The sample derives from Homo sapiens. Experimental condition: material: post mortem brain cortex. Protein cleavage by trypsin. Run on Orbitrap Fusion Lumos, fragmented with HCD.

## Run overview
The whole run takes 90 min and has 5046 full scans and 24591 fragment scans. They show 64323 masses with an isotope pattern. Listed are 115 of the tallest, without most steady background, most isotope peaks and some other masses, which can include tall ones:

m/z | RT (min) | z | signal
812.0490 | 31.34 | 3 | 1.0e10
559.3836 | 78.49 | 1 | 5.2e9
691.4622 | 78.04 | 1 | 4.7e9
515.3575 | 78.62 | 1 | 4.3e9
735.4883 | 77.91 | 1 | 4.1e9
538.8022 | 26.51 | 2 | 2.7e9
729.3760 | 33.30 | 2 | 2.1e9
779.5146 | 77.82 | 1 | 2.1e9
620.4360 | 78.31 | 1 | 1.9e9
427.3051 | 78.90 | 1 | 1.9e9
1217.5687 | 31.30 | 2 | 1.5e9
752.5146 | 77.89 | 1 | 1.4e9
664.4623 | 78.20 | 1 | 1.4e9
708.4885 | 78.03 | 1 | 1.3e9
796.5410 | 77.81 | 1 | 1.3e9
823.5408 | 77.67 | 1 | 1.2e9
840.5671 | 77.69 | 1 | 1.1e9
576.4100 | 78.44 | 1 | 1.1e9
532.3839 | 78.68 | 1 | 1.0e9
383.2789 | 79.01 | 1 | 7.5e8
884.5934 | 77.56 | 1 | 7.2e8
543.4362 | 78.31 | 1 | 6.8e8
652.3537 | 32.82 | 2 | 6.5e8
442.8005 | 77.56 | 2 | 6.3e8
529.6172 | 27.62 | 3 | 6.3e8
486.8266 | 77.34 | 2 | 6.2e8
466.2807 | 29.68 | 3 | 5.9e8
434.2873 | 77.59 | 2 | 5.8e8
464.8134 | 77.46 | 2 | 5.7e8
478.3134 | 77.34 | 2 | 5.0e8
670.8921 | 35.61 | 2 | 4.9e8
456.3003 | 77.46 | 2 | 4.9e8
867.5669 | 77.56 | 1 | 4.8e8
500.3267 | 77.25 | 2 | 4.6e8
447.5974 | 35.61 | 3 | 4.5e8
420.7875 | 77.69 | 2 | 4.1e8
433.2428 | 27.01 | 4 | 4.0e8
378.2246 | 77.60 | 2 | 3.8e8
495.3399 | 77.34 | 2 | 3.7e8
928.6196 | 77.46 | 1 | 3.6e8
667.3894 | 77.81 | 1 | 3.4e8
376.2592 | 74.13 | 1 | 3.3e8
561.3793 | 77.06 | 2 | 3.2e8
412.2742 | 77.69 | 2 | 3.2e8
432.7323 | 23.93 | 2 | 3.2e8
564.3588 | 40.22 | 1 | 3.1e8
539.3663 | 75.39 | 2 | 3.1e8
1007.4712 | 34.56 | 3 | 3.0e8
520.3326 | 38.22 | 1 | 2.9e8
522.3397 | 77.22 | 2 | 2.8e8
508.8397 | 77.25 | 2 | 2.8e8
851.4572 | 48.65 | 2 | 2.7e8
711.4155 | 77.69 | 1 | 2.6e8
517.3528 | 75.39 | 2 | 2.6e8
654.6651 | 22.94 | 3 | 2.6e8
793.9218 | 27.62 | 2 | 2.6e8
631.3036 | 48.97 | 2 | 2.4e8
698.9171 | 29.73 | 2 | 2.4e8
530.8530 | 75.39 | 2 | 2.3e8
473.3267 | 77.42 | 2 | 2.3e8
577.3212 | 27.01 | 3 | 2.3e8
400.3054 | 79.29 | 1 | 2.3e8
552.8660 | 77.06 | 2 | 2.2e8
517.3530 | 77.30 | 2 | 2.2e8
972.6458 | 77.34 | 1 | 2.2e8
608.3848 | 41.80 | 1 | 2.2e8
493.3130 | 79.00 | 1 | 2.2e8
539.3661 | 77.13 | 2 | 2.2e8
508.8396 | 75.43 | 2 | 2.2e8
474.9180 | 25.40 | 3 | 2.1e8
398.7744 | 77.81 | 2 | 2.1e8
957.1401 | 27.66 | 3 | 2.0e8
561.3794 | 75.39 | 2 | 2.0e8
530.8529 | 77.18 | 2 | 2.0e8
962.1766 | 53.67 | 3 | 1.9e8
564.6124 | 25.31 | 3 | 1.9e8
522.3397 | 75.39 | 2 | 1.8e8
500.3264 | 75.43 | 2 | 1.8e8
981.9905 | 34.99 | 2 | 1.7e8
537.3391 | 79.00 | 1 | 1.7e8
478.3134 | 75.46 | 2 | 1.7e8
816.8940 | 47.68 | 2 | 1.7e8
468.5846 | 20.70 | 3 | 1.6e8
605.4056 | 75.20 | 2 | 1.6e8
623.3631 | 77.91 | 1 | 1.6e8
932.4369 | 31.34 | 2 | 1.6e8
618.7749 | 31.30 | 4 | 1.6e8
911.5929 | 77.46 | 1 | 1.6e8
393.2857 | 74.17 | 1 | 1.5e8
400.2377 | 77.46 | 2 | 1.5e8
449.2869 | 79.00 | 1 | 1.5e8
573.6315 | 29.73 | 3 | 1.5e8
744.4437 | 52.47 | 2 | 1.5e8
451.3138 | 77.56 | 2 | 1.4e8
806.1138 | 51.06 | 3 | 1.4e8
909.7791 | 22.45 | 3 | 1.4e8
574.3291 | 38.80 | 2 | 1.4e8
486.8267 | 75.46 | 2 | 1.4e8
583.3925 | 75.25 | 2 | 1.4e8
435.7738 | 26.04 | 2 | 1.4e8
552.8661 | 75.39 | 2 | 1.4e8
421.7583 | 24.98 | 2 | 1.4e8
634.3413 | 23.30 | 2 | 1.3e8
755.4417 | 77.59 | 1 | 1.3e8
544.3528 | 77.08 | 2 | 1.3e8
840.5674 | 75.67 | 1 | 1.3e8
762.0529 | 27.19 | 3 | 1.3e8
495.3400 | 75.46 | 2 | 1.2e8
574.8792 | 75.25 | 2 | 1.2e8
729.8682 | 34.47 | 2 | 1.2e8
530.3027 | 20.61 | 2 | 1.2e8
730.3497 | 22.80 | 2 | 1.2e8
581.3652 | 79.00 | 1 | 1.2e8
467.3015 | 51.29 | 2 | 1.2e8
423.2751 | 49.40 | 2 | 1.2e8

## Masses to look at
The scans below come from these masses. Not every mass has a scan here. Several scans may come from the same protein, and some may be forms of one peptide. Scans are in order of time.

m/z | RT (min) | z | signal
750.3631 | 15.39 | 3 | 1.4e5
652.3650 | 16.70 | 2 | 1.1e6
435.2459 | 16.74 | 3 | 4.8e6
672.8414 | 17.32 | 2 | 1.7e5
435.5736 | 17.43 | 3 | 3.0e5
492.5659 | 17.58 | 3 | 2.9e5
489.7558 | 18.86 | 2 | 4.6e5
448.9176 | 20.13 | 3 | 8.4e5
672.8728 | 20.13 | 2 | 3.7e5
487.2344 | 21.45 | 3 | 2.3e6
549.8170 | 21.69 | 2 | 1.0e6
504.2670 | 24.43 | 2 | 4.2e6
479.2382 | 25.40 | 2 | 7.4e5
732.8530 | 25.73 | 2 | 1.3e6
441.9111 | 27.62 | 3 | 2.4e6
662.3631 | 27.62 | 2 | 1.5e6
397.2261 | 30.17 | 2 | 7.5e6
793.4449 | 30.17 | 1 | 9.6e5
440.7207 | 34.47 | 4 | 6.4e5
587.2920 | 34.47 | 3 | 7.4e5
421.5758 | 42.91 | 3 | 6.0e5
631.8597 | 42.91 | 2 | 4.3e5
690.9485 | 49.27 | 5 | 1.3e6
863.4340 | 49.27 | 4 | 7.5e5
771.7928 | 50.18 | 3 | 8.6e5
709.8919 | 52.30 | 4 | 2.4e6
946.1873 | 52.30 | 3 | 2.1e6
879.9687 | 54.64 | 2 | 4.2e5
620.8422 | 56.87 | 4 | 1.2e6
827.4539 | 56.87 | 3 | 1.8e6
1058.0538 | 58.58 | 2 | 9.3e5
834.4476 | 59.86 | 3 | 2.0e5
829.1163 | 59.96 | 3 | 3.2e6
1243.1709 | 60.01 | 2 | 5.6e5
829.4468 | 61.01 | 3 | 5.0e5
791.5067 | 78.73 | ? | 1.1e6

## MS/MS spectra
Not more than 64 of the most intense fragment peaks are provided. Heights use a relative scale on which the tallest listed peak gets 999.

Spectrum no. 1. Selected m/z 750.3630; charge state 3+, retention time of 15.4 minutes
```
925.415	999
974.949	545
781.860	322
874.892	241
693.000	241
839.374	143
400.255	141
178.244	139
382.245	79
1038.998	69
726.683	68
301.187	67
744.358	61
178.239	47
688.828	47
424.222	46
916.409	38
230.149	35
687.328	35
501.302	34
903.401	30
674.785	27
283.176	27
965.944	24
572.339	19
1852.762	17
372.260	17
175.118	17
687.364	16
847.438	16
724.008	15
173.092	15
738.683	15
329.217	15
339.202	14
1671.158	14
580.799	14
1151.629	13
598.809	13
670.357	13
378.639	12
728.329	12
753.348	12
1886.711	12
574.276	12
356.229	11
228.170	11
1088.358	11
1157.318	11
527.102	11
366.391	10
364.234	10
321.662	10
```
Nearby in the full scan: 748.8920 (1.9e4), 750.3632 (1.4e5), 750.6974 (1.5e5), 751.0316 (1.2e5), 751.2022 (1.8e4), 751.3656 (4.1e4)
Leading candidate: ATKVTADGEQTGQDAERTNTR
Chance of being right: 0.99
Labelled peaks:
| m/z | ion |
|---|---|
| 173.092 | b2 |
| 175.118 | y1 |
| 228.170 | int KV |
| 230.149 | int TK |
| 283.176 | b3-H2O |
| 301.187 | b3 |
| 329.217 | int TKV |
| 372.260 | a4 |
| 382.245 | b4-H2O |
| 400.255 | b4 |
| 424.222 | y7++ |
| 501.302 | b5 |
| 572.339 | b6 |
| 574.276 | y10++ |
| 687.364 | b7 |
| 688.828 | y12++ |
| 693.000 | y19+++ |
| 726.683 | y20+++ |
| 744.358 | p-H2O+++ |
| 753.348 | y13++ |
| 781.860 | y14++ |
| 839.374 | y15++ |
| 847.438 | y7 |
| 874.892 | y16++ |
| 916.409 | y17-H2O++ |
| 925.415 | y17++ |
| 965.944 | y18-H2O++ |
| 974.949 | y18++ |
| 1038.998 | y19++ |

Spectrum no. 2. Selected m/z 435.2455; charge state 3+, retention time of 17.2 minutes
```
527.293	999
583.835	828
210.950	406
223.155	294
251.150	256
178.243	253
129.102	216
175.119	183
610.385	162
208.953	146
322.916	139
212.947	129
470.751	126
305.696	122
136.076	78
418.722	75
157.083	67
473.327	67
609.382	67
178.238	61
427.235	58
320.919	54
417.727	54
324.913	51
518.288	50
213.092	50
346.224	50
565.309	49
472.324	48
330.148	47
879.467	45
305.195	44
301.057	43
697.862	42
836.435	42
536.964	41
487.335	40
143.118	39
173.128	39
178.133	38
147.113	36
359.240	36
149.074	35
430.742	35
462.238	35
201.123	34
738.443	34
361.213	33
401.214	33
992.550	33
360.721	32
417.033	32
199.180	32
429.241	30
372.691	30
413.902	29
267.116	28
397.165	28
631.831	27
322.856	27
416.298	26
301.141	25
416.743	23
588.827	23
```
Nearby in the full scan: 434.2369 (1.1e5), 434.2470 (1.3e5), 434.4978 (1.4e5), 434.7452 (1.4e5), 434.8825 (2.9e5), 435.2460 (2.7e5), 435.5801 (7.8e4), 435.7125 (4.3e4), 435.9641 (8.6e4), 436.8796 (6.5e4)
Leading candidate: HLLSPQRAPER
Chance of being right: 0.99
Labelled peaks:
| m/z | ion |
|---|---|
| 173.128 | int LS-CO |
| 175.119 | y1 |
| 201.123 | int LS |
| 223.155 | a2 |
| 251.150 | b2 |
| 346.224 | b3-H2O |
| 401.214 | y3 |
| 416.743 | b7++ |
| 418.722 | y7-NH3++ |
| 427.235 | y7++ |
| 429.241 | p-H2O+++ |
| 462.238 | y8-NH3++ |
| 470.751 | y8++ |
| 518.288 | y9-H2O++ |
| 527.293 | y9++ |
| 565.309 | b10++ |
| 583.835 | y10++ |
| 836.435 | y7-NH3 |

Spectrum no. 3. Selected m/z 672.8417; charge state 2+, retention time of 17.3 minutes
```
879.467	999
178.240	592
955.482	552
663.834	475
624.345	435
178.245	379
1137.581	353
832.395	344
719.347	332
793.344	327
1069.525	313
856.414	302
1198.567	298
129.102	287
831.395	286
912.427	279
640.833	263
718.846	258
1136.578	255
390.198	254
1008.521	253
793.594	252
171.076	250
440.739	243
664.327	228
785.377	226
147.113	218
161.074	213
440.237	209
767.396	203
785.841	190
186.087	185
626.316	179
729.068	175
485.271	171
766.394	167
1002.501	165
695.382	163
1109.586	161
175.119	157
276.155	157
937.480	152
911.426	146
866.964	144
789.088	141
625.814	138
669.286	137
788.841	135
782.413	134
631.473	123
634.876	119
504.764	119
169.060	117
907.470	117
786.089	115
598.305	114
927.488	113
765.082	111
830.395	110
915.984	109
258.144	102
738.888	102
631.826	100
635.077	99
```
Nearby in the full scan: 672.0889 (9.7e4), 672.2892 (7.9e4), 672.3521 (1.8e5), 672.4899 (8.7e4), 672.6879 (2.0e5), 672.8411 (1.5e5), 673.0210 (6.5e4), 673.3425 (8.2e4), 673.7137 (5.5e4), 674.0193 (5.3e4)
Leading candidate: ELARDAEAVNEK
Chance of being right: 0.90
Labelled peaks:
| m/z | ion |
|---|---|
| 129.102 | y1-H2O |
| 147.113 | y1 |
| 258.144 | y2-H2O |
| 276.155 | y2 |
| 390.198 | y3 |
| 663.834 | p-H2O++ |
| 664.327 | p-NH3++ |
| 785.377 | b7 |
| 856.414 | b8 |
| 927.488 | a9 |
| 937.480 | b9-H2O |
| 955.482 | b9 |
| 1069.525 | b10 |
| 1198.567 | b11 |
Probably co-isolated: GQQQRPLEAQPSAPGHSVK, charge 3, m/z 672.35; its peaks: b2 186.087, b5 598.305, y6 624.345, y7 695.382, y8 782.413, y9 879.467, b9 1008.521, b10 1136.578

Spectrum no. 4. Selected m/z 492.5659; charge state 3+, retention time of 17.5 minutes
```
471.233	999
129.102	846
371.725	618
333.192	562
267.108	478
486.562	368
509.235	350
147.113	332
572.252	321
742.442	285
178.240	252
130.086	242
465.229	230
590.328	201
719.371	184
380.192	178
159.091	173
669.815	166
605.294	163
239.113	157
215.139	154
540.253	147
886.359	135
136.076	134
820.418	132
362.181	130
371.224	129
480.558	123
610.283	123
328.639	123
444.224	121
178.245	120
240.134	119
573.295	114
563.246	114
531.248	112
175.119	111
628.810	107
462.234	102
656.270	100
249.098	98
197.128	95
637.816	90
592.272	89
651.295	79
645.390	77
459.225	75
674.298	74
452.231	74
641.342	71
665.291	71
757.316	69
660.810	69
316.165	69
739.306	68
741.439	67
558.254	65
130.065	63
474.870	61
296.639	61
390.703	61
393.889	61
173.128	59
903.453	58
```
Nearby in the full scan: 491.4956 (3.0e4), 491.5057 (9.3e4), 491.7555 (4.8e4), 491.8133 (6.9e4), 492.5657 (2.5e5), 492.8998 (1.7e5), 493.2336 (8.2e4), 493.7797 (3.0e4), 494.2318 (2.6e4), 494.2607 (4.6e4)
Leading candidate: HEIEM(ox)TEKEWK
Chance of being right: 0.99
Labelled peaks:
| m/z | ion |
|---|---|
| 129.102 | y1-H2O |
| 130.086 | y1-NH3 |
| 147.113 | y1 |
| 159.091 | immonium W |
| 239.113 | a2 |
| 249.098 | b2-H2O |
| 267.108 | b2 |
| 316.165 | y2-NH3 |
| 328.639 | b5++ |
| 333.192 | y2 |
| 362.181 | b3-H2O |
| 380.192 | b3 |
| 444.224 | y3-H2O |
| 462.234 | y3 |
| 471.233 | p-CH4SO+++ |
| 486.562 | p-H2O+++ |
| 509.235 | b4 |
| 563.246 | b9-H2O++ |
| 572.252 | b9++ |
| 573.295 | y9-CH4SO++ |
| 590.328 | y4 |
| 592.272 | b5-CH4SO |
| 605.294 | y9++ |
| 637.816 | y10-CH4SO++ |
| 656.270 | b5 |
| 660.810 | y10-H2O++ |
| 665.291 | b10++ |
| 669.815 | y10++ |
| 719.371 | y5 |
| 739.306 | b6-H2O |
| 757.316 | b6 |
| 820.418 | y6 |
| 886.359 | b7 |
| 903.453 | y7-CH4SO |

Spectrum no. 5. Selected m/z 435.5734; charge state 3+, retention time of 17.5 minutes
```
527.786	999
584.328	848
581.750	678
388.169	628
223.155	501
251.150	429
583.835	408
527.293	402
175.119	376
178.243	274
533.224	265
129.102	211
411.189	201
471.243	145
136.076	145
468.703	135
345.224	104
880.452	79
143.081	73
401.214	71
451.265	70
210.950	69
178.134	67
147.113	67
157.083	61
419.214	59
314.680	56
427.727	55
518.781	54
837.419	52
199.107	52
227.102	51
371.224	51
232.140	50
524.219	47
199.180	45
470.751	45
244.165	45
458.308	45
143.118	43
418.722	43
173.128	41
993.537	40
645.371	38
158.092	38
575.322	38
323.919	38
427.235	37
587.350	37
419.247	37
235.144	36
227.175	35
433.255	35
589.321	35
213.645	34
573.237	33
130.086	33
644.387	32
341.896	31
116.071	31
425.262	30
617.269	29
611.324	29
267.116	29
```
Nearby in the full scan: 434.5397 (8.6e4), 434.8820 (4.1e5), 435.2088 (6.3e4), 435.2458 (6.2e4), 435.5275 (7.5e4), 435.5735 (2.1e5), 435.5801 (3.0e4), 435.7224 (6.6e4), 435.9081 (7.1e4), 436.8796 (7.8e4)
Relative to scan 2, the neutral mass is about 0.98 Da heavier. The peaks in common include scan 2's b2, y1 and y3. Moved by the same mass, divided by the ion's charge: that scan's y7++ to 427.727, y8++ to 471.243, y9++ to 527.786, y10++ to 584.328.
Leading candidate: HLLSPQ(deam)RAPER
Chance of being right: 0.98
Labelled peaks:
| m/z | ion |
|---|---|
| 158.092 | y1-NH3 |
| 175.119 | y1 |
| 199.107 | int PQ(deam)-CO |
| 199.180 | int LL-CO |
| 223.155 | a2 |
| 227.102 | int PQ(deam) |
| 227.175 | int LL |
| 251.150 | b2 |
| 314.680 | y5++ |
| 401.214 | y3 |
| 418.722 | y7-H2O++ |
| 419.214 | y7-NH3++ |
| 427.727 | y7++ |
| 433.255 | b4-H2O |
| 451.265 | b4 |
| 471.243 | y8++ |
| 518.781 | y9-H2O++ |
| 527.786 | y9++ |
| 575.322 | y10-H2O++ |
| 584.328 | y10++ |
| 611.324 | y5-NH3 |
| 837.419 | y7-NH3 |

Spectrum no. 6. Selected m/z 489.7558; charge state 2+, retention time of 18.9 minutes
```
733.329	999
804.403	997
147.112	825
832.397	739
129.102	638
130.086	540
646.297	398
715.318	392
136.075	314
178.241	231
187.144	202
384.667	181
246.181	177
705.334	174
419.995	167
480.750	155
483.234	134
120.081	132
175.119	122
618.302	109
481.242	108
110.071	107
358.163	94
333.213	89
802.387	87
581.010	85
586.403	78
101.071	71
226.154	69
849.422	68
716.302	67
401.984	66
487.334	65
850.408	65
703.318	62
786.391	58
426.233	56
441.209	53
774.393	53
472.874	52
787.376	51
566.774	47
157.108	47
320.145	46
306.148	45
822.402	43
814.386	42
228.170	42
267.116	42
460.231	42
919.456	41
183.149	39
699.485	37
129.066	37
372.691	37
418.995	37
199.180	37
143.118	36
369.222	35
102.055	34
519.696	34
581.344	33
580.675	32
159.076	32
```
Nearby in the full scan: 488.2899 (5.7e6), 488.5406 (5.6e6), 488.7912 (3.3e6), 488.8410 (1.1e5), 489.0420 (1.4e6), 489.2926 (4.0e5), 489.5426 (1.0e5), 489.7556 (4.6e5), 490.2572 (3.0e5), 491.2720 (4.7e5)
Leading candidate: RYYYSVK
Chance of being right: 0.99
Labelled peaks:
| m/z | ion |
|---|---|
| 129.102 | y1-H2O |
| 130.086 | y1-NH3 |
| 136.075 | immonium Y |
| 147.112 | y1 |
| 228.170 | y2-H2O |
| 246.181 | y2 |
| 333.213 | y3 |
| 358.163 | b5-H2O++ |
| 480.750 | p-H2O++ |
| 481.242 | p-NH3++ |
| 483.234 | b3 |
| 618.302 | a4 |
| 646.297 | b4 |
| 705.334 | a5 |
| 715.318 | b5-H2O |
| 716.302 | b5-NH3 |
| 733.329 | b5 |
| 804.403 | a6 |
| 814.386 | b6-H2O |
| 822.402 | y6 |
| 832.397 | b6 |

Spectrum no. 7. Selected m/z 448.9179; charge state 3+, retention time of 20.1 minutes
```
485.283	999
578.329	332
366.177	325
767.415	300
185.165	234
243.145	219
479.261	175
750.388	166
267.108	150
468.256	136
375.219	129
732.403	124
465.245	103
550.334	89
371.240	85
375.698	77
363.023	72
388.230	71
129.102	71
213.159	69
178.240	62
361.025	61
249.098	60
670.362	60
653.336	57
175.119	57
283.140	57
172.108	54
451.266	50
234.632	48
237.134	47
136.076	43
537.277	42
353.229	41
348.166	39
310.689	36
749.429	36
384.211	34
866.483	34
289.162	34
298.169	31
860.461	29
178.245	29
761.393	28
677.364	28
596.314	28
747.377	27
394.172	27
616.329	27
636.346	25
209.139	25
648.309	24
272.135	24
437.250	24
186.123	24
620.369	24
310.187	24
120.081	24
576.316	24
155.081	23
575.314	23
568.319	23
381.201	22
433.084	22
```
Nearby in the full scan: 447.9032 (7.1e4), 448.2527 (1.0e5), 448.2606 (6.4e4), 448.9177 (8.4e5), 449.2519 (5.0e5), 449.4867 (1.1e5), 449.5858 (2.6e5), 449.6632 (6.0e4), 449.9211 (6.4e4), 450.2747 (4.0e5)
Leading candidate: LVEHVPGQPVRN
Chance of being right: 0.99
Labelled peaks:
| m/z | ion |
|---|---|
| 155.081 | int PG |
| 185.165 | a2 |
| 209.139 | int HV-CO |
| 213.159 | b2 |
| 234.632 | y4-NH3++ |
| 237.134 | int HV |
| 243.145 | y4++ |
| 249.098 | int EH-H2O |
| 267.108 | int EH |
| 272.135 | y2-NH3 |
| 283.140 | int PGQ |
| 289.162 | y2 |
| 348.166 | int VEH-H2O |
| 353.229 | int PVR |
| 366.177 | int VEH |
| 375.698 | y7-NH3++ |
| 384.211 | y7++ |
| 388.230 | y3 |
| 451.266 | a4 |
| 465.245 | int VEHV |
| 468.256 | y4-NH3 |
| 479.261 | b4 |
| 485.283 | y4 |
| 550.334 | a5 |
| 578.329 | b5 |
| 596.314 | y5-NH3 |
| 616.329 | y11++ |
| 653.336 | y6-NH3 |
| 670.362 | y6 |
| 732.403 | b7 |
| 750.388 | y7-NH3 |
| 767.415 | y7 |
| 860.461 | b8 |
| 866.483 | y8 |

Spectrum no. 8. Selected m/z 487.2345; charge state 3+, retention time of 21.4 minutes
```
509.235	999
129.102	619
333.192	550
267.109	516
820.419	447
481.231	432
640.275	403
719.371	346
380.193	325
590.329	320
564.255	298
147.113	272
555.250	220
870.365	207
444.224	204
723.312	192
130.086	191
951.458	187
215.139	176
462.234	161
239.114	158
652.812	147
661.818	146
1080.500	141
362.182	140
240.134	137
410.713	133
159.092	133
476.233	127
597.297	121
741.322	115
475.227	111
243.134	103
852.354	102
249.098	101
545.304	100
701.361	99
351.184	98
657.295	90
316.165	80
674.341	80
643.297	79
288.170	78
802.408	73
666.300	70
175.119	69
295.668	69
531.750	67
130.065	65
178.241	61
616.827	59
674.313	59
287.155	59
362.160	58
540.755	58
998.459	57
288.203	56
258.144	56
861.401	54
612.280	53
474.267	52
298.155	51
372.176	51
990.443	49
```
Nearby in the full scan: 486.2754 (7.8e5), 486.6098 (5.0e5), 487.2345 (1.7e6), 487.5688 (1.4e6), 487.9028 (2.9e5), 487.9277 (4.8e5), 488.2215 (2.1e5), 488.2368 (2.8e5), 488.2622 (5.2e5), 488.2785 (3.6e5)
Compared with scan 4, the neutral mass is about 15.99 Da lighter. Shared peaks include scan 4's b3, b4, y1, y2, y3, y4, y5 and y6. Shifted by that mass, divided by the ion's charge: that scan's b5 to 640.275, b6 to 741.322, b7 to 870.365, b9++ to 564.255, b10++ to 657.295.
Leading candidate: HEIEMTEKEWK
Chance of being right: 0.99
Labelled peaks:
| m/z | ion |
|---|---|
| 129.102 | y1-H2O |
| 130.086 | y1-NH3 |
| 147.113 | y1 |
| 159.092 | immonium W |
| 215.139 | int EI-CO |
| 239.114 | a2 |
| 240.134 | int EK-H2O |
| 243.134 | int EI |
| 249.098 | b2-H2O |
| 258.144 | int EK |
| 267.109 | b2 |
| 287.155 | y4-NH3++ |
| 295.668 | y4++ |
| 316.165 | y2-NH3 |
| 333.192 | y2 |
| 351.184 | y5-H2O++ |
| 362.160 | b6-H2O++ |
| 362.182 | b3-H2O |
| 372.176 | int EIE |
| 380.193 | b3 |
| 410.713 | y6++ |
| 444.224 | y3-H2O |
| 462.234 | y3 |
| 476.233 | y7++ |
| 481.231 | p-H2O+++ |
| 509.235 | b4 |
| 531.750 | y8-H2O++ |
| 540.755 | y8++ |
| 555.250 | b9-H2O++ |
| 564.255 | b9++ |
| 590.329 | y4 |
| 597.297 | y9++ |
| 612.280 | a5 |
| 640.275 | b5 |
| 652.812 | y10-H2O++ |
| 657.295 | b10++ |
| 661.818 | y10++ |
| 701.361 | y5-H2O |
| 719.371 | y5 |
| 723.312 | b6-H2O |
| 741.322 | b6 |
| 802.408 | y6-H2O |
| 820.419 | y6 |
| 852.354 | b7-H2O |
| 870.365 | b7 |
| 951.458 | y7 |
| 998.459 | b8 |
| 1080.500 | y8 |

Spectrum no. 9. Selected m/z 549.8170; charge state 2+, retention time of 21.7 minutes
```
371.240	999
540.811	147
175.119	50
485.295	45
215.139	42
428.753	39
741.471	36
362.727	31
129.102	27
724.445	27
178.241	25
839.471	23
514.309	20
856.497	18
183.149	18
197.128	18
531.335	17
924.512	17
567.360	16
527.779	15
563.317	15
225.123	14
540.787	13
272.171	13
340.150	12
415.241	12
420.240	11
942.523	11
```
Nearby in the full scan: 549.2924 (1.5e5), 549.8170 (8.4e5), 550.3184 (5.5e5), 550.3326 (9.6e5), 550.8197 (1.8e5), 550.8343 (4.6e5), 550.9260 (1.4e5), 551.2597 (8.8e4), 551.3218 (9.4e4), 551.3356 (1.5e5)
Leading candidate: ELDPIVTRR
Chance of being right: 0.50
Could also be: EIDPIVTRR (prob. 0.50)
Mass alone cannot separate the I and L versions.
Labelled peaks, assuming the first:
| m/z | ion |
|---|---|
| 175.119 | y1 |
| 215.139 | a2 |
| 225.123 | b2-H2O |
| 340.150 | b3-H2O |
| 362.727 | y6-NH3++ |
| 371.240 | y6++ |
| 415.241 | y3-NH3 |
| 420.240 | y7-NH3++ |
| 428.753 | y7++ |
| 485.295 | y8++ |
| 514.309 | y4-NH3 |
| 531.335 | y4 |
| 540.811 | p-H2O++ |
| 567.360 | int PIVTR |
| 724.445 | y6-NH3 |
| 741.471 | y6 |
| 839.471 | y7-NH3 |
| 856.497 | y7 |
| 924.512 | b8 |

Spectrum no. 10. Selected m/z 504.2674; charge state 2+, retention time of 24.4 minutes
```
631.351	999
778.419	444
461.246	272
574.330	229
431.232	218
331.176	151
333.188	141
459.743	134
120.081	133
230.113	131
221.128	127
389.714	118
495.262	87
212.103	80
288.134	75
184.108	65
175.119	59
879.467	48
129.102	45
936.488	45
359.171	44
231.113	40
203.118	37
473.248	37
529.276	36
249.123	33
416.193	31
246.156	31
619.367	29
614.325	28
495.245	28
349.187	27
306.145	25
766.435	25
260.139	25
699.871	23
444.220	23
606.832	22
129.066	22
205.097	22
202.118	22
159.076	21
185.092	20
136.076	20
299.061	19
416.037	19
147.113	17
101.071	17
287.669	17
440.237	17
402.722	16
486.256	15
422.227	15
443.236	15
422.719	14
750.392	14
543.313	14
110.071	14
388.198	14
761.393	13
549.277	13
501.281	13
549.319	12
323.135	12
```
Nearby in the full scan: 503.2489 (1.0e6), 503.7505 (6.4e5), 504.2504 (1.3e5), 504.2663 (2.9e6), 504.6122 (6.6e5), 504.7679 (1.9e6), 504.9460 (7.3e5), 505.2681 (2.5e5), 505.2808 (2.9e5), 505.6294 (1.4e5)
Leading candidate: AGTFGLQSAR
Chance of being right: 0.99
Labelled peaks:
| m/z | ion |
|---|---|
| 101.071 | a2 |
| 120.081 | immonium F |
| 129.066 | b2 |
| 159.076 | int GT |
| 175.119 | y1 |
| 202.118 | a3 |
| 205.097 | int FG |
| 212.103 | b3-H2O |
| 221.128 | int TF-CO |
| 230.113 | b3 |
| 231.113 | int TF-H2O |
| 246.156 | y2 |
| 249.123 | int TF |
| 287.669 | y5++ |
| 288.134 | int GTF-H2O |
| 306.145 | int GTF |
| 333.188 | y3 |
| 359.171 | b4-H2O |
| 389.714 | y7++ |
| 416.193 | b5-H2O |
| 431.232 | y8-H2O++ |
| 440.237 | y8++ |
| 443.236 | y4-H2O |
| 444.220 | y4-NH3 |
| 459.743 | y9-H2O++ |
| 461.246 | y4 |
| 495.262 | p-H2O++ |
| 529.276 | b6-H2O |
| 574.330 | y5 |
| 614.325 | y6-NH3 |
| 631.351 | y6 |
| 761.393 | y7-NH3 |
| 778.419 | y7 |
| 879.467 | y8 |
| 936.488 | y9 |

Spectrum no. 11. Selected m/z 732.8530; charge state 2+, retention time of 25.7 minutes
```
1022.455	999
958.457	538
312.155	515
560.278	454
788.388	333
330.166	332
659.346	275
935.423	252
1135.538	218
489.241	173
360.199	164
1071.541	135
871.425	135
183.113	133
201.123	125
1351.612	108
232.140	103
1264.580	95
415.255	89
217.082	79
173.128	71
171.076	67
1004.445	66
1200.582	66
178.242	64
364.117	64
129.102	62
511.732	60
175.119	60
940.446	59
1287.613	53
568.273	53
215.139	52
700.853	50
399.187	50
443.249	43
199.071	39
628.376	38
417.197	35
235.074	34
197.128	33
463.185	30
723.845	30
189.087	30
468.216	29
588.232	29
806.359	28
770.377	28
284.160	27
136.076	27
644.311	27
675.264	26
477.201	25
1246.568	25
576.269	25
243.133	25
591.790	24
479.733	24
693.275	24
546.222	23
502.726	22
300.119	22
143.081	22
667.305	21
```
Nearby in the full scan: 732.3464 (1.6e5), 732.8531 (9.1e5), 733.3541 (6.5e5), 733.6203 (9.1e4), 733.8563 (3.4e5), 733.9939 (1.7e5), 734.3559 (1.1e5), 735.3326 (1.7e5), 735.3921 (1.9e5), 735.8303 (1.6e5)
Leading candidate: ISEISM(ox)EVAEQGR
Chance of being right: 0.99
Labelled peaks:
| m/z | ion |
|---|---|
| 173.128 | a2 |
| 175.119 | y1 |
| 183.113 | b2-H2O |
| 189.087 | int SE-CO |
| 199.071 | int SE-H2O |
| 201.123 | b2 |
| 215.139 | int EI-CO |
| 217.082 | int SE |
| 232.140 | y2 |
| 235.074 | int SM(ox) |
| 243.133 | int EI |
| 312.155 | b3-H2O |
| 330.166 | b3 |
| 360.199 | y3 |
| 364.117 | int SM(ox)E |
| 415.255 | a4 |
| 417.197 | int SEIS |
| 443.249 | b4 |
| 463.185 | int SM(ox)EV |
| 468.216 | y8++ |
| 477.201 | int EISM(ox) |
| 479.733 | y9-CH4SO++ |
| 489.241 | y4 |
| 502.726 | y9-H2O++ |
| 511.732 | y9++ |
| 560.278 | y5 |
| 568.273 | y10++ |
| 659.346 | y6 |
| 667.305 | y12-H2O++ |
| 700.853 | p-CH4SO++ |
| 723.845 | p-H2O++ |
| 770.377 | y7-H2O |
| 788.388 | y7 |
| 806.359 | b7 |
| 871.425 | y8-CH4SO |
| 935.423 | y8 |
| 958.457 | b9-H2O |
| 1004.445 | y9-H2O |
| 1022.455 | y9 |
| 1071.541 | y10-CH4SO |
| 1135.538 | y10 |
| 1200.582 | y11-CH4SO |
| 1246.568 | y11-H2O |
| 1264.580 | y11 |
| 1287.613 | y12-CH4SO |
| 1351.612 | y12 |

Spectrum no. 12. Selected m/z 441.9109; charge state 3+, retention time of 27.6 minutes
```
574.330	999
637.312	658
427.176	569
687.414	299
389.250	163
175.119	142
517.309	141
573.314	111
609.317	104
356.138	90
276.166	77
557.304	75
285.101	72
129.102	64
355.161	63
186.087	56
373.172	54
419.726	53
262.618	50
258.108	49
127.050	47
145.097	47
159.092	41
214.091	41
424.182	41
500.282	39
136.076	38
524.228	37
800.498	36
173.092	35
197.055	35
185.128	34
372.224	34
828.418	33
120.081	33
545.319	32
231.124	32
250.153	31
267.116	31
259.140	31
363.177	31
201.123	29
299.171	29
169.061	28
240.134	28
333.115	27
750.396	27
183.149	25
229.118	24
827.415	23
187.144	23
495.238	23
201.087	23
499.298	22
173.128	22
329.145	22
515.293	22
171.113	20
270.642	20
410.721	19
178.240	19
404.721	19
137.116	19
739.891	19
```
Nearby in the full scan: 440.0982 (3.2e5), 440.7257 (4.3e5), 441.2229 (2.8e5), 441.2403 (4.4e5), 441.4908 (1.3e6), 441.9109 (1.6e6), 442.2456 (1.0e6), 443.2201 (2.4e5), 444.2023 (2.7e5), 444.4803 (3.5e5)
Leading candidate: HM(ox)AAPLIGQLTR
Chance of being right: 0.99
Labelled peaks:
| m/z | ion |
|---|---|
| 171.113 | int IG |
| 175.119 | y1 |
| 186.087 | int GQ |
| 214.091 | b4++ |
| 240.134 | int AAP |
| 250.153 | y4-H2O++ |
| 259.140 | y2-NH3 |
| 262.618 | b5++ |
| 276.166 | y2 |
| 285.101 | b2 |
| 299.171 | int IGQ |
| 356.138 | b3 |
| 363.177 | b4-CH4SO |
| 372.224 | y3-NH3 |
| 389.250 | y3 |
| 427.176 | b4 |
| 499.298 | y4-H2O |
| 500.282 | y4-NH3 |
| 517.309 | y4 |
| 524.228 | b5 |
| 557.304 | y5-NH3 |
| 573.314 | b6-CH4SO |
| 574.330 | y5 |
| 609.317 | a6 |
| 637.312 | b6 |
| 687.414 | y6 |
| 750.396 | b7 |
| 800.498 | y7 |

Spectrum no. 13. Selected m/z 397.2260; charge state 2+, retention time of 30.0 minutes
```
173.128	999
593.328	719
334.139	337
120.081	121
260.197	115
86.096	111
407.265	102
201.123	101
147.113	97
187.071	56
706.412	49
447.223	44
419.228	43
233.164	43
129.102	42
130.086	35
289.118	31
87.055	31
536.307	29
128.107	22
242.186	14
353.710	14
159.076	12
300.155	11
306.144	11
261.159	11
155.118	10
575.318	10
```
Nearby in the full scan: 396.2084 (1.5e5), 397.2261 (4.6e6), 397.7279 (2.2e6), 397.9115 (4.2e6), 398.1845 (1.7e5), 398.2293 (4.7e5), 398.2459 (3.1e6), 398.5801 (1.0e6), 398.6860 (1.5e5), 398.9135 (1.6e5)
Leading candidate: SLGEFIK
Chance of being right: 0.99
Labelled peaks:
| m/z | ion |
|---|---|
| 86.096 | immonium L/I |
| 120.081 | immonium F |
| 129.102 | y1-H2O |
| 130.086 | y1-NH3 |
| 147.113 | y1 |
| 159.076 | int GE-CO |
| 173.128 | a2 |
| 187.071 | int GE |
| 201.123 | b2 |
| 233.164 | int FI-CO |
| 242.186 | y2-H2O |
| 260.197 | y2 |
| 261.159 | int FI |
| 300.155 | int LGE |
| 334.139 | int GEF |
| 353.710 | y6++ |
| 407.265 | y3 |
| 447.223 | int LGEF |
| 536.307 | y4 |
| 575.318 | y5-H2O |
| 593.328 | y5 |
| 706.412 | y6 |

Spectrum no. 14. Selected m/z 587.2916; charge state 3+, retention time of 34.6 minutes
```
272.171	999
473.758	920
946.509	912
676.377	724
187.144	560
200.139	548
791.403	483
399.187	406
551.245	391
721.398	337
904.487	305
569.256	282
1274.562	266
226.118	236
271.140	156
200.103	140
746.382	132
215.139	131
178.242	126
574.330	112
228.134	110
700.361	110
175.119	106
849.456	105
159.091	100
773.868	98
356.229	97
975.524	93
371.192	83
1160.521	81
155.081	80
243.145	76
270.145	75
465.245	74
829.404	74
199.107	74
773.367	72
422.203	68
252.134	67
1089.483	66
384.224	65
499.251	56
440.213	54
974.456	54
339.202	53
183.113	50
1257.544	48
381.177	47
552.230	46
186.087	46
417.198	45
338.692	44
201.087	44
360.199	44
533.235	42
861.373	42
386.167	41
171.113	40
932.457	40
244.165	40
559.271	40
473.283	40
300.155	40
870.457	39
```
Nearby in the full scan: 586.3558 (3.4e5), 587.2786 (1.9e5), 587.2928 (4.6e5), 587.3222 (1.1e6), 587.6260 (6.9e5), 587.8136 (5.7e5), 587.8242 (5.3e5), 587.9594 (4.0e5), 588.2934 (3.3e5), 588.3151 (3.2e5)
Leading candidate: TLNADLMMFAHKDPR
Chance of being right: 0.90
Labelled peaks:
| m/z | ion |
|---|---|
| 175.119 | y1 |
| 187.144 | a2 |
| 215.139 | b2 |
| 272.171 | y2 |
| 773.367 | y13++ |
| 773.868 | y13++ isotope |
| 870.457 | y7 |
Probably co-isolated: NIPQFTLANR, charge 2, m/z 587.32; its peaks: b2 228.134, y3 360.199, y4 473.283, y5 574.330, y6 721.398, y7 849.456, y8 946.509

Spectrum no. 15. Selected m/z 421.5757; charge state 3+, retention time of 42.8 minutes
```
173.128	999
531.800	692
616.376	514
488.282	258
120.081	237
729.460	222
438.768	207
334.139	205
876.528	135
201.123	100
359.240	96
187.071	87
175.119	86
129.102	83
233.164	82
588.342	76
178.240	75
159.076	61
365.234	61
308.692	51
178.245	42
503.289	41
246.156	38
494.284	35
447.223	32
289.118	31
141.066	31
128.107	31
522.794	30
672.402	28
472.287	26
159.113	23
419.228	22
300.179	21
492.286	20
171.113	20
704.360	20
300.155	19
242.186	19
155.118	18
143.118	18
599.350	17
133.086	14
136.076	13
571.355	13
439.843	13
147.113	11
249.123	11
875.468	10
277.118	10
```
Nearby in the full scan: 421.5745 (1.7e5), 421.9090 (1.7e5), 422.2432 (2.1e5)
Against scan 13, the neutral mass is about 469.27 Da heavier. Shared peaks include scan 13's b2. Moved by the same mass, divided by the ion's charge: that scan's y1 to 616.376 (y5 here), y2 to 729.460 (y6 here), y3 to 876.528 (y7 here), y6++ to 588.342 (y10++ here).
Leading candidate: SLGEFIKELAR
Chance of being right: 0.99
Labelled peaks:
| m/z | ion |
|---|---|
| 120.081 | immonium F |
| 143.118 | int LG-CO |
| 159.076 | int GE-CO |
| 171.113 | int LG |
| 173.128 | a2 |
| 175.119 | y1 |
| 187.071 | int GE |
| 201.123 | b2 |
| 242.186 | int IK |
| 246.156 | y2 |
| 249.123 | int EF-CO |
| 277.118 | int EF |
| 300.155 | int LGE |
| 300.179 | y5-NH3++ |
| 308.692 | y5++ |
| 334.139 | int GEF |
| 359.240 | y3 |
| 365.234 | y6++ |
| 438.768 | y7++ |
| 447.223 | int LGEF |
| 488.282 | y4 |
| 494.284 | y8-H2O++ |
| 503.289 | y8++ |
| 522.794 | y9-H2O++ |
| 531.800 | y9++ |
| 588.342 | y10++ |
| 599.350 | y5-NH3 |
| 616.376 | y5 |
| 729.460 | y6 |
| 876.528 | y7 |

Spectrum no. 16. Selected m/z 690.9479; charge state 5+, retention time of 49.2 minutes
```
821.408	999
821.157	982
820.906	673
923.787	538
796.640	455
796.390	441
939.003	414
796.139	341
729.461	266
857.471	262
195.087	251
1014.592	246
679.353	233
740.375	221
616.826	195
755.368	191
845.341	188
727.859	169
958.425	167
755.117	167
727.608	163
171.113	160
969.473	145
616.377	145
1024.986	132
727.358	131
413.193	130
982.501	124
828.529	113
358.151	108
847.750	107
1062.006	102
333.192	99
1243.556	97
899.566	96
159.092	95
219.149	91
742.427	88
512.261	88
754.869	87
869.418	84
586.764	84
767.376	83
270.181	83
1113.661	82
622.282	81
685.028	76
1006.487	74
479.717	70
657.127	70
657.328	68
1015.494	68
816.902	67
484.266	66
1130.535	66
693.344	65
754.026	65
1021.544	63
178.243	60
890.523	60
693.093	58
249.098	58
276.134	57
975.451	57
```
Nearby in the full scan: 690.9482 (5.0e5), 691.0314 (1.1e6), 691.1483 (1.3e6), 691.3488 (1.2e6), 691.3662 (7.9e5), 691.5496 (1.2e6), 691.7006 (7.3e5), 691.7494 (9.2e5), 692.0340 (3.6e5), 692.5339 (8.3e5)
Leading candidate: GIVFQHPEIVAHMDLMREDLHLEPFYWK
Chance of being right: 0.90
Labelled peaks:
| m/z | ion |
|---|---|
| 159.092 | immonium W |
| 171.113 | b2 |
| 270.181 | b3 |
| 333.192 | y2 |
| 616.826 | y9++ |
| 740.375 | y5 |
| 754.026 | y17+++ |
| 869.418 | y6 |
| 923.787 | y22+++ |
| 969.473 | y23+++ |
| 982.501 | y7 |
| 1021.544 | b9 |
| 1062.006 | y16++ |
| 1130.535 | y17++ |
Probably co-isolated: GHYTEGAELVDAVLDVVRK, charge 3, m/z 691.03; its peaks: b2 195.087, b3 358.151, y5 616.377, y6 729.461, y7 828.529, b8 845.341, y8 899.566, b9 958.425, y9 1014.592, y10 1113.661, b12 1243.556

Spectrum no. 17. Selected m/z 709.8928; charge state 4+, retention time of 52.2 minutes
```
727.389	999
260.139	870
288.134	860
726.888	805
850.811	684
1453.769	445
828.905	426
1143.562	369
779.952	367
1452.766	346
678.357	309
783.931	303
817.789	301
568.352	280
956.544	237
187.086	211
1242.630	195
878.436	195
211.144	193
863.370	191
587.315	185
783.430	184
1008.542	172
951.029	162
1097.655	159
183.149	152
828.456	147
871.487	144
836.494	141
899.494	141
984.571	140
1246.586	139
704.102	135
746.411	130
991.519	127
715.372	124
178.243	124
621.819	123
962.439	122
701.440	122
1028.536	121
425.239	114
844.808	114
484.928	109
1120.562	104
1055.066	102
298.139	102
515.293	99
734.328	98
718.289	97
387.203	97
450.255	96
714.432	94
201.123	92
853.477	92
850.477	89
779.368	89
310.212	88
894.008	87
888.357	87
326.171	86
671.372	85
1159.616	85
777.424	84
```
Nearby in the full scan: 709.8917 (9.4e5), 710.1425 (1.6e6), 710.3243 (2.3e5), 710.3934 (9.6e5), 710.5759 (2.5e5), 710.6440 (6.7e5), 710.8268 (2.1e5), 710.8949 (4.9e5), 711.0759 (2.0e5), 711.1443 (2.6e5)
Leading candidate: TWVTLKAEQTILPLVDEALQHTTTK
Chance of being right: 0.99
Labelled peaks:
| m/z | ion |
|---|---|
| 260.139 | a2 |
| 288.134 | b2 |
| 310.212 | int PLV |
| 387.203 | b3 |
| 425.239 | int PLVD |
| 450.255 | y4 |
| 484.928 | y13+++ |
| 587.315 | y5 |
| 621.819 | y11++ |
| 678.357 | y12++ |
| 715.372 | y6 |
| 726.888 | y13++ |
| 727.389 | y13++ isotope |
| 783.430 | y14++ |
| 783.931 | y14++ isotope |
| 828.456 | y7 |
| 850.477 | y23+++ |
| 899.494 | y8 |
| 1028.536 | y9 |
| 1143.562 | y10 |
| 1242.630 | y11 |
| 1452.766 | y13 |
| 1453.769 | y13 isotope |

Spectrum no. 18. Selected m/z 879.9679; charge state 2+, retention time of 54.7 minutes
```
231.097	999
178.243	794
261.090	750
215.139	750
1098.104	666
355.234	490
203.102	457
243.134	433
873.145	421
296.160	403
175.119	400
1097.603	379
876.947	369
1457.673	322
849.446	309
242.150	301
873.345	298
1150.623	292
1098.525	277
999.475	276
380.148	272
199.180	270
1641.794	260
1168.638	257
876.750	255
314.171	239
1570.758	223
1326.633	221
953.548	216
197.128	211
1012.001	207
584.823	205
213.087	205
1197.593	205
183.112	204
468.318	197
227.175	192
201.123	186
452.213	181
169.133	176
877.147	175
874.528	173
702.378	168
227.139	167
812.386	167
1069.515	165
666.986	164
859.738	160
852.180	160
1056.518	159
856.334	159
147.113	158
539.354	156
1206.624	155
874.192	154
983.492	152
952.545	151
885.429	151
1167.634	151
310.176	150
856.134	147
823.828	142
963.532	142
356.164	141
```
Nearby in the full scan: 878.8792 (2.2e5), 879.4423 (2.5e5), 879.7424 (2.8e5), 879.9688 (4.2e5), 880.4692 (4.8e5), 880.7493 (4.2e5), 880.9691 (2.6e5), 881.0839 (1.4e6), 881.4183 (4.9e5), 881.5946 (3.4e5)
Leading candidate: LIQLAEGNLNTLVTEM
Chance of being right: 0.90
Labelled peaks:
| m/z | ion |
|---|---|
| 199.180 | a2 |
| 227.175 | b2 |
| 261.090 | y2-H2O |
| 355.234 | b3 |
| 380.148 | y3 |
| 468.318 | b4 |
| 539.354 | b5 |
| 952.545 | b9 |
| 1167.634 | b11 |

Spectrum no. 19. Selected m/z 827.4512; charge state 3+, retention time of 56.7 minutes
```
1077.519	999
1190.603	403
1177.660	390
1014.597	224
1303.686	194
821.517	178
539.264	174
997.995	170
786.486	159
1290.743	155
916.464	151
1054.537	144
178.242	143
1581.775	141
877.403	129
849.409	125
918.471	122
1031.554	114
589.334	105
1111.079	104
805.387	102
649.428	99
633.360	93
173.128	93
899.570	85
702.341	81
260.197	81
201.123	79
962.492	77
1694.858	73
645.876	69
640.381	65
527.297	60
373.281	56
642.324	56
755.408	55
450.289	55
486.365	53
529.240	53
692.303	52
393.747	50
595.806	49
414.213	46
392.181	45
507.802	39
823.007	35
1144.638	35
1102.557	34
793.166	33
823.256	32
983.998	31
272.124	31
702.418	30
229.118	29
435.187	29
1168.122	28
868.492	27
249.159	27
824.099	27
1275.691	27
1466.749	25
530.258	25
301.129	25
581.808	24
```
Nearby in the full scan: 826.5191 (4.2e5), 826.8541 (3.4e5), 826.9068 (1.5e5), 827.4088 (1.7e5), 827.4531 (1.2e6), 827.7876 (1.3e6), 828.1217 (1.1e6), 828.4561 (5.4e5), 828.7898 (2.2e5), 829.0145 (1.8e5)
Leading candidate: TVTREDFLDILYDIHYILIK
Chance of being right: 0.99
Labelled peaks:
| m/z | ion |
|---|---|
| 173.128 | a2 |
| 201.123 | b2 |
| 229.118 | int LD |
| 260.197 | y2 |
| 301.129 | int HY |
| 373.281 | y3 |
| 392.181 | int LYD |
| 393.747 | y6++ |
| 414.213 | int IHY |
| 450.289 | y7++ |
| 486.365 | y4 |
| 507.802 | y8++ |
| 527.297 | int IHYI |
| 529.240 | int YDIH |
| 530.258 | b9-H2O++ |
| 539.264 | b9++ |
| 589.334 | y9++ |
| 595.806 | b10++ |
| 645.876 | y10++ |
| 649.428 | y5 |
| 702.341 | b6 |
| 702.418 | y11++ |
| 786.486 | y6 |
| 849.409 | b7 |
| 899.570 | y7 |
| 916.464 | b15++ |
| 962.492 | b8 |
| 997.995 | b16++ |
| 1014.597 | y8 |
| 1054.537 | b17++ |
| 1077.519 | b9 |
| 1102.557 | b18-NH3++ |
| 1111.079 | b18++ |
| 1177.660 | y9 |
| 1190.603 | b10 |
| 1275.691 | a11 |
| 1290.743 | y10 |
| 1303.686 | b11 |
| 1466.749 | b12 |
| 1581.775 | b13 |
| 1694.858 | b14 |

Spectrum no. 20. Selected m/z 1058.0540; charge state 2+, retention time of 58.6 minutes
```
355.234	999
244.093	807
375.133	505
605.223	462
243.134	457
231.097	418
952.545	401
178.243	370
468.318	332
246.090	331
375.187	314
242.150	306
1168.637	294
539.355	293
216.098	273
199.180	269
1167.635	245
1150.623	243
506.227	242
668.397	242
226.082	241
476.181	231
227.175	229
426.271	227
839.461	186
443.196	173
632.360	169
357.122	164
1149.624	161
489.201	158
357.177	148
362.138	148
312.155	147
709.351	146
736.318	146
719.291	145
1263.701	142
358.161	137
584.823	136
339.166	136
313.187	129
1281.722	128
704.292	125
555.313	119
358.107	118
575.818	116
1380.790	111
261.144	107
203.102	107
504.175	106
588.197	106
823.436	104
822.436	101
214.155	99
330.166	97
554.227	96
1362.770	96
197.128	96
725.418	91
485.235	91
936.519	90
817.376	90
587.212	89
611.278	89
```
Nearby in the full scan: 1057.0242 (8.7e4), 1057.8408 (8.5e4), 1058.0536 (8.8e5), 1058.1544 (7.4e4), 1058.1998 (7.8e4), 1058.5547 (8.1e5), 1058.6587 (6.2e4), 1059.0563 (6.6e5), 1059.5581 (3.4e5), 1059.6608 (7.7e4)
Relative to scan 18, the neutral mass is about 356.17 Da heavier. Recurring here: that scan's b2, b3, b4, b5, b9 and b11. Shifted by that mass: scan 18's y3 to 736.318 (y6 here).
Leading candidate: LIQLAEGNLNTLVTEMNEL
Chance of being right: 0.99
Labelled peaks:
| m/z | ion |
|---|---|
| 199.180 | a2 |
| 203.102 | int TE-CO |
| 214.155 | int IQ-CO |
| 216.098 | int NT |
| 226.082 | int NE-H2O |
| 227.175 | b2 |
| 231.097 | int TE |
| 242.150 | int IQ |
| 243.134 | y2-H2O |
| 244.093 | int NE |
| 246.090 | int MN |
| 261.144 | y2 |
| 312.155 | int VTE-H2O |
| 313.187 | int QLA |
| 330.166 | int VTE |
| 355.234 | b3 |
| 357.122 | int EMN-H2O |
| 357.177 | y3-H2O |
| 358.161 | y3-NH3 |
| 362.138 | int TEM |
| 375.133 | int EMN |
| 375.187 | y3 |
| 426.271 | int IQLA |
| 468.318 | b4 |
| 476.181 | int TEMN |
| 489.201 | y4-NH3 |
| 504.175 | int EMNE |
| 506.227 | y4 |
| 539.355 | b5 |
| 668.397 | b6 |
| 719.291 | y6-NH3 |
| 725.418 | b7 |
| 736.318 | y6 |
| 817.376 | y7-H2O |
| 822.436 | b8-NH3 |
| 823.436 | b8-NH3 isotope |
| 839.461 | b8 |
| 952.545 | b9 |
| 1149.624 | b11-H2O |
| 1167.635 | b11 |
| 1168.637 | b11 isotope |
| 1263.701 | b12-NH3 |
| 1362.770 | b13-NH3 |

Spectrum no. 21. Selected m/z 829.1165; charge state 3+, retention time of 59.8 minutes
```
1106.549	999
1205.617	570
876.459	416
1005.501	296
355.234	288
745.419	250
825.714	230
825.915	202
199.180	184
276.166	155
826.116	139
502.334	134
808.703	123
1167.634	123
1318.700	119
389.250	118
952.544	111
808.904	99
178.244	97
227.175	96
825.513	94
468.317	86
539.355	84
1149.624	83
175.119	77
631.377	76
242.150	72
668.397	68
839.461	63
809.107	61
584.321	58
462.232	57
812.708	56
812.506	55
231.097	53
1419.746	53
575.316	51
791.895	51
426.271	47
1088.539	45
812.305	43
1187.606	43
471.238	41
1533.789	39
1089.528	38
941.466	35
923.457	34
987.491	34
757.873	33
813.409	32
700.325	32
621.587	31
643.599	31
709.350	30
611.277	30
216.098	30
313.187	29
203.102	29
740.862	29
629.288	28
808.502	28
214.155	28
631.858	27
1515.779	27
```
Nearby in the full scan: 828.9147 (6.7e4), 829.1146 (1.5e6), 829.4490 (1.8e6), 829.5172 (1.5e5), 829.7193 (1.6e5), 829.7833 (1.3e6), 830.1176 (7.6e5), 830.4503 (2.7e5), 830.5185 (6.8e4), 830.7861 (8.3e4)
Relative to scan 20, this peptide measures about 370.23 Da heavier. Shared peaks include scan 20's b2, b3, b4, b5, b6, b8, b9 and b11. Moved by the same mass: that scan's y2 to 631.377 (y5 here), y3 to 745.419 (y6 here), y4 to 876.459 (y7 here), y6 to 1106.549 (y9 here).
Leading candidate: LIQLAEGNLNTLVTEMNELLTR
Chance of being right: 0.99
Labelled peaks:
| m/z | ion |
|---|---|
| 175.119 | y1 |
| 199.180 | a2 |
| 203.102 | int TE-CO |
| 214.155 | int IQ-CO |
| 216.098 | int NT |
| 227.175 | b2 |
| 231.097 | int TE |
| 242.150 | int IQ |
| 276.166 | y2 |
| 313.187 | int QLA |
| 355.234 | b3 |
| 389.250 | y3 |
| 426.271 | int IQLA |
| 468.317 | b4 |
| 502.334 | y4 |
| 539.355 | b5 |
| 631.377 | y5 |
| 668.397 | b6 |
| 745.419 | y6 |
| 839.461 | b8 |
| 876.459 | y7 |
| 952.544 | b9 |
| 987.491 | y8-H2O |
| 1005.501 | y8 |
| 1088.539 | y9-H2O |
| 1089.528 | y9-NH3 |
| 1106.549 | y9 |
| 1149.624 | b11-H2O |
| 1167.634 | b11 |
| 1187.606 | y10-H2O |
| 1205.617 | y10 |
| 1318.700 | y11 |
| 1419.746 | y12 |
| 1515.779 | y13-H2O |
| 1533.789 | y13 |

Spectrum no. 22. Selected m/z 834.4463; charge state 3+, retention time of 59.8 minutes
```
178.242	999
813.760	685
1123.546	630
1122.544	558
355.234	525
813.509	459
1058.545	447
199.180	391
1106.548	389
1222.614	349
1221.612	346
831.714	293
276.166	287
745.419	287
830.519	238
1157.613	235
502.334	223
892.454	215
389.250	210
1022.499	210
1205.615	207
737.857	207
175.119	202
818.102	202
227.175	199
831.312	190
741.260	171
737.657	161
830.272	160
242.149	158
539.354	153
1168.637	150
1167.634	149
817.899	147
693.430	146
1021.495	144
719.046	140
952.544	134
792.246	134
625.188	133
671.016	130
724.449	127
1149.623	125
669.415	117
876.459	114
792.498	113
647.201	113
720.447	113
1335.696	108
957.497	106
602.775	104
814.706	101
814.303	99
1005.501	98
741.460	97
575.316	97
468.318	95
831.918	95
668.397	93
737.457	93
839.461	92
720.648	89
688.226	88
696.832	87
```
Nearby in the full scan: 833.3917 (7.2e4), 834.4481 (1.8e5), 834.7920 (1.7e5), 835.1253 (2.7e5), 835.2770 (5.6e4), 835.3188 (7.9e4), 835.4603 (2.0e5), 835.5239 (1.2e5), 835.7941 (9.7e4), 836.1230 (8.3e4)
Compared with scan 21, this peptide measures about 15.99 Da heavier. Recurring here: that scan's b8, b9, b11, y1, y2, y3, y4 and y6. Shifted by that mass: scan 21's y7 to 892.454, y8 to 1021.495, y9 to 1122.544, y10 to 1221.612.
Leading candidate: LIQLAEGNLNTLVTEM(ox)NELLTR
Chance of being right: 0.99
Labelled peaks:
| m/z | ion |
|---|---|
| 175.119 | y1 |
| 199.180 | a2 |
| 227.175 | b2 |
| 276.166 | y2 |
| 355.234 | b3 |
| 389.250 | y3 |
| 468.318 | b4 |
| 502.334 | y4 |
| 539.354 | b5 |
| 668.397 | b6 |
| 745.419 | y6 |
| 839.461 | b8 |
| 892.454 | y7 |
| 952.544 | b9 |
| 957.497 | y8-CH4SO |
| 1021.495 | y8 |
| 1058.545 | y9-CH4SO |
| 1122.544 | y9 |
| 1123.546 | y9 isotope |
| 1149.623 | b11-H2O |
| 1157.613 | y10-CH4SO |
| 1167.634 | b11 |
| 1168.637 | b11 isotope |
| 1221.612 | y10 |
| 1222.614 | y10 isotope |

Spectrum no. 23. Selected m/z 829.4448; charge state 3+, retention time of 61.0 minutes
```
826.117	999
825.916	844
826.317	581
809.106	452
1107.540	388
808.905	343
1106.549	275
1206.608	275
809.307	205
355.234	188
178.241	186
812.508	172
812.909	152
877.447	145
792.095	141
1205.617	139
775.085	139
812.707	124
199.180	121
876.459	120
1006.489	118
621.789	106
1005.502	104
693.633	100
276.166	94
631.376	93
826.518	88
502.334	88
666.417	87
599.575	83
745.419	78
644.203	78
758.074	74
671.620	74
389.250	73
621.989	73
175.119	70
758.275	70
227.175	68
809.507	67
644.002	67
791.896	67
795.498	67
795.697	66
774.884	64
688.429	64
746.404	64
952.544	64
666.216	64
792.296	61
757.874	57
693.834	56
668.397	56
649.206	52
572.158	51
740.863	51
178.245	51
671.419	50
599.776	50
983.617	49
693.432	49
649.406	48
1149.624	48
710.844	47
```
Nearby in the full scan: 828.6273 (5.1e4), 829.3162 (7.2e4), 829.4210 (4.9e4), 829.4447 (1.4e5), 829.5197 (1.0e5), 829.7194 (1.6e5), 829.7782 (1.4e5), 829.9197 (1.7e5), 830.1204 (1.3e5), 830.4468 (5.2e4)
Relative to scan 21, the neutral mass is about 0.98 Da heavier. Shared peaks include that scan's b3, b6, b9, y1, y2, y3, y4 and y5. Moved by the same mass: scan 21's y6 to 746.404, y7 to 877.447, y8 to 1006.489, y9 to 1107.540, y10 to 1206.608.
Leading candidate: LIQLAEGNLNTLVTEMN(deam)ELLTR
Chance of being right: 0.90
Labelled peaks:
| m/z | ion |
|---|---|
| 175.119 | y1 |
| 199.180 | a2 |
| 227.175 | b2 |
| 276.166 | y2 |
| 355.234 | b3 |
| 389.250 | y3 |
| 502.334 | y4 |
| 631.376 | y5 |
| 668.397 | b6 |
| 746.404 | y6 |
| 877.447 | y7 |
| 952.544 | b9 |
| 1006.489 | y8 |
| 1107.540 | y9 |
| 1149.624 | b11-H2O |
| 1206.608 | y10 |

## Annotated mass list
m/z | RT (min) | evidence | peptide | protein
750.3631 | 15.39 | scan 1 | ATKVTADGEQTGQDAERTNTR | LAMA2
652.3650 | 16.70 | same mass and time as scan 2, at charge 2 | HLLSPQRAPER | LAMA2
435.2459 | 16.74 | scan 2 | HLLSPQRAPER | LAMA2
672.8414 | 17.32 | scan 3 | ELARDAEAVNEK | LAMA2
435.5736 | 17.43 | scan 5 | HLLSPQ(deam)RAPER | LAMA2
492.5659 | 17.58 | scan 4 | HEIEM(ox)TEKEWK | LAMA2
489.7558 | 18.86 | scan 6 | RYYYSVK | LAMA2
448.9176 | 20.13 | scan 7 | LVEHVPGQPVRN | LAMA2
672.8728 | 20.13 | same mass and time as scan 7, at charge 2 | LVEHVPGQPVRN | LAMA2
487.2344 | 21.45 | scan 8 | HEIEMTEKEWK | LAMA2
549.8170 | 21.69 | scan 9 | ELDPIVTRR (I or L uncertain) | LAMA2 (or a close relative)
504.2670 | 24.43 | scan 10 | AGTFGLQSAR | LAMA2
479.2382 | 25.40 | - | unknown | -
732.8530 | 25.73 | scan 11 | ISEISM(ox)EVAEQGR | LAMA2
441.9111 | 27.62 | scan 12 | HM(ox)AAPLIGQLTR | LAMA2
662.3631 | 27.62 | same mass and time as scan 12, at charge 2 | HM(ox)AAPLIGQLTR | LAMA2
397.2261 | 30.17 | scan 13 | SLGEFIK | LAMA2
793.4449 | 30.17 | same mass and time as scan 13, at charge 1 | SLGEFIK | LAMA2
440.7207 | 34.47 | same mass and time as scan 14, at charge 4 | TLNADLMMFAHKDPR | LAMA2
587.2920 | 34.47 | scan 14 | TLNADLMMFAHKDPR | LAMA2
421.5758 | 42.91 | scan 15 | SLGEFIKELAR | LAMA2
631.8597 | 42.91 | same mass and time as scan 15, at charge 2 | SLGEFIKELAR | LAMA2
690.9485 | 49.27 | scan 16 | GIVFQHPEIVAHMDLMREDLHLEPFYWK | LAMA2
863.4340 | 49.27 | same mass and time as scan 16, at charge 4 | GIVFQHPEIVAHMDLMREDLHLEPFYWK | LAMA2
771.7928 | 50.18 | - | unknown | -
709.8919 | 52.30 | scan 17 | TWVTLKAEQTILPLVDEALQHTTTK | LAMA2
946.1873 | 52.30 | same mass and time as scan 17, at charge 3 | TWVTLKAEQTILPLVDEALQHTTTK | LAMA2
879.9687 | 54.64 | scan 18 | LIQLAEGNLNTLVTEM | LAMA2
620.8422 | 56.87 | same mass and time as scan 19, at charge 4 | TVTREDFLDILYDIHYILIK | LAMA2
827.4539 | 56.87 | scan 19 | TVTREDFLDILYDIHYILIK | LAMA2
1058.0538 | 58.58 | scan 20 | LIQLAEGNLNTLVTEMNEL | LAMA2
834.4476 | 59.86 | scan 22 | LIQLAEGNLNTLVTEM(ox)NELLTR | LAMA2
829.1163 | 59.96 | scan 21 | LIQLAEGNLNTLVTEMNELLTR | LAMA2
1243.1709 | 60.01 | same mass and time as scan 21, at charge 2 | LIQLAEGNLNTLVTEMNELLTR | LAMA2
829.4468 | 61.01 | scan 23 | LIQLAEGNLNTLVTEMN(deam)ELLTR | LAMA2
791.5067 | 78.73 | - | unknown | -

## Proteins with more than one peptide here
- Scans 1, 2, 3, 4, 5, 6, 7, 8, 9, 10, 11, 12, 13, 14, 15, 16, 17, 18, 19, 20, 21, 22 and 23: 19 peptides of Laminin subunit alpha-2 (LAMA2, P24043). These scans cover residues 69-80, 250-279, 953-962, 1184-1236, 1290-1312, 1323-1342, 1354-1366, 1621-1674 and 1677-1695 of its 3122 residues. 1 of the peptides could also come from a close relative.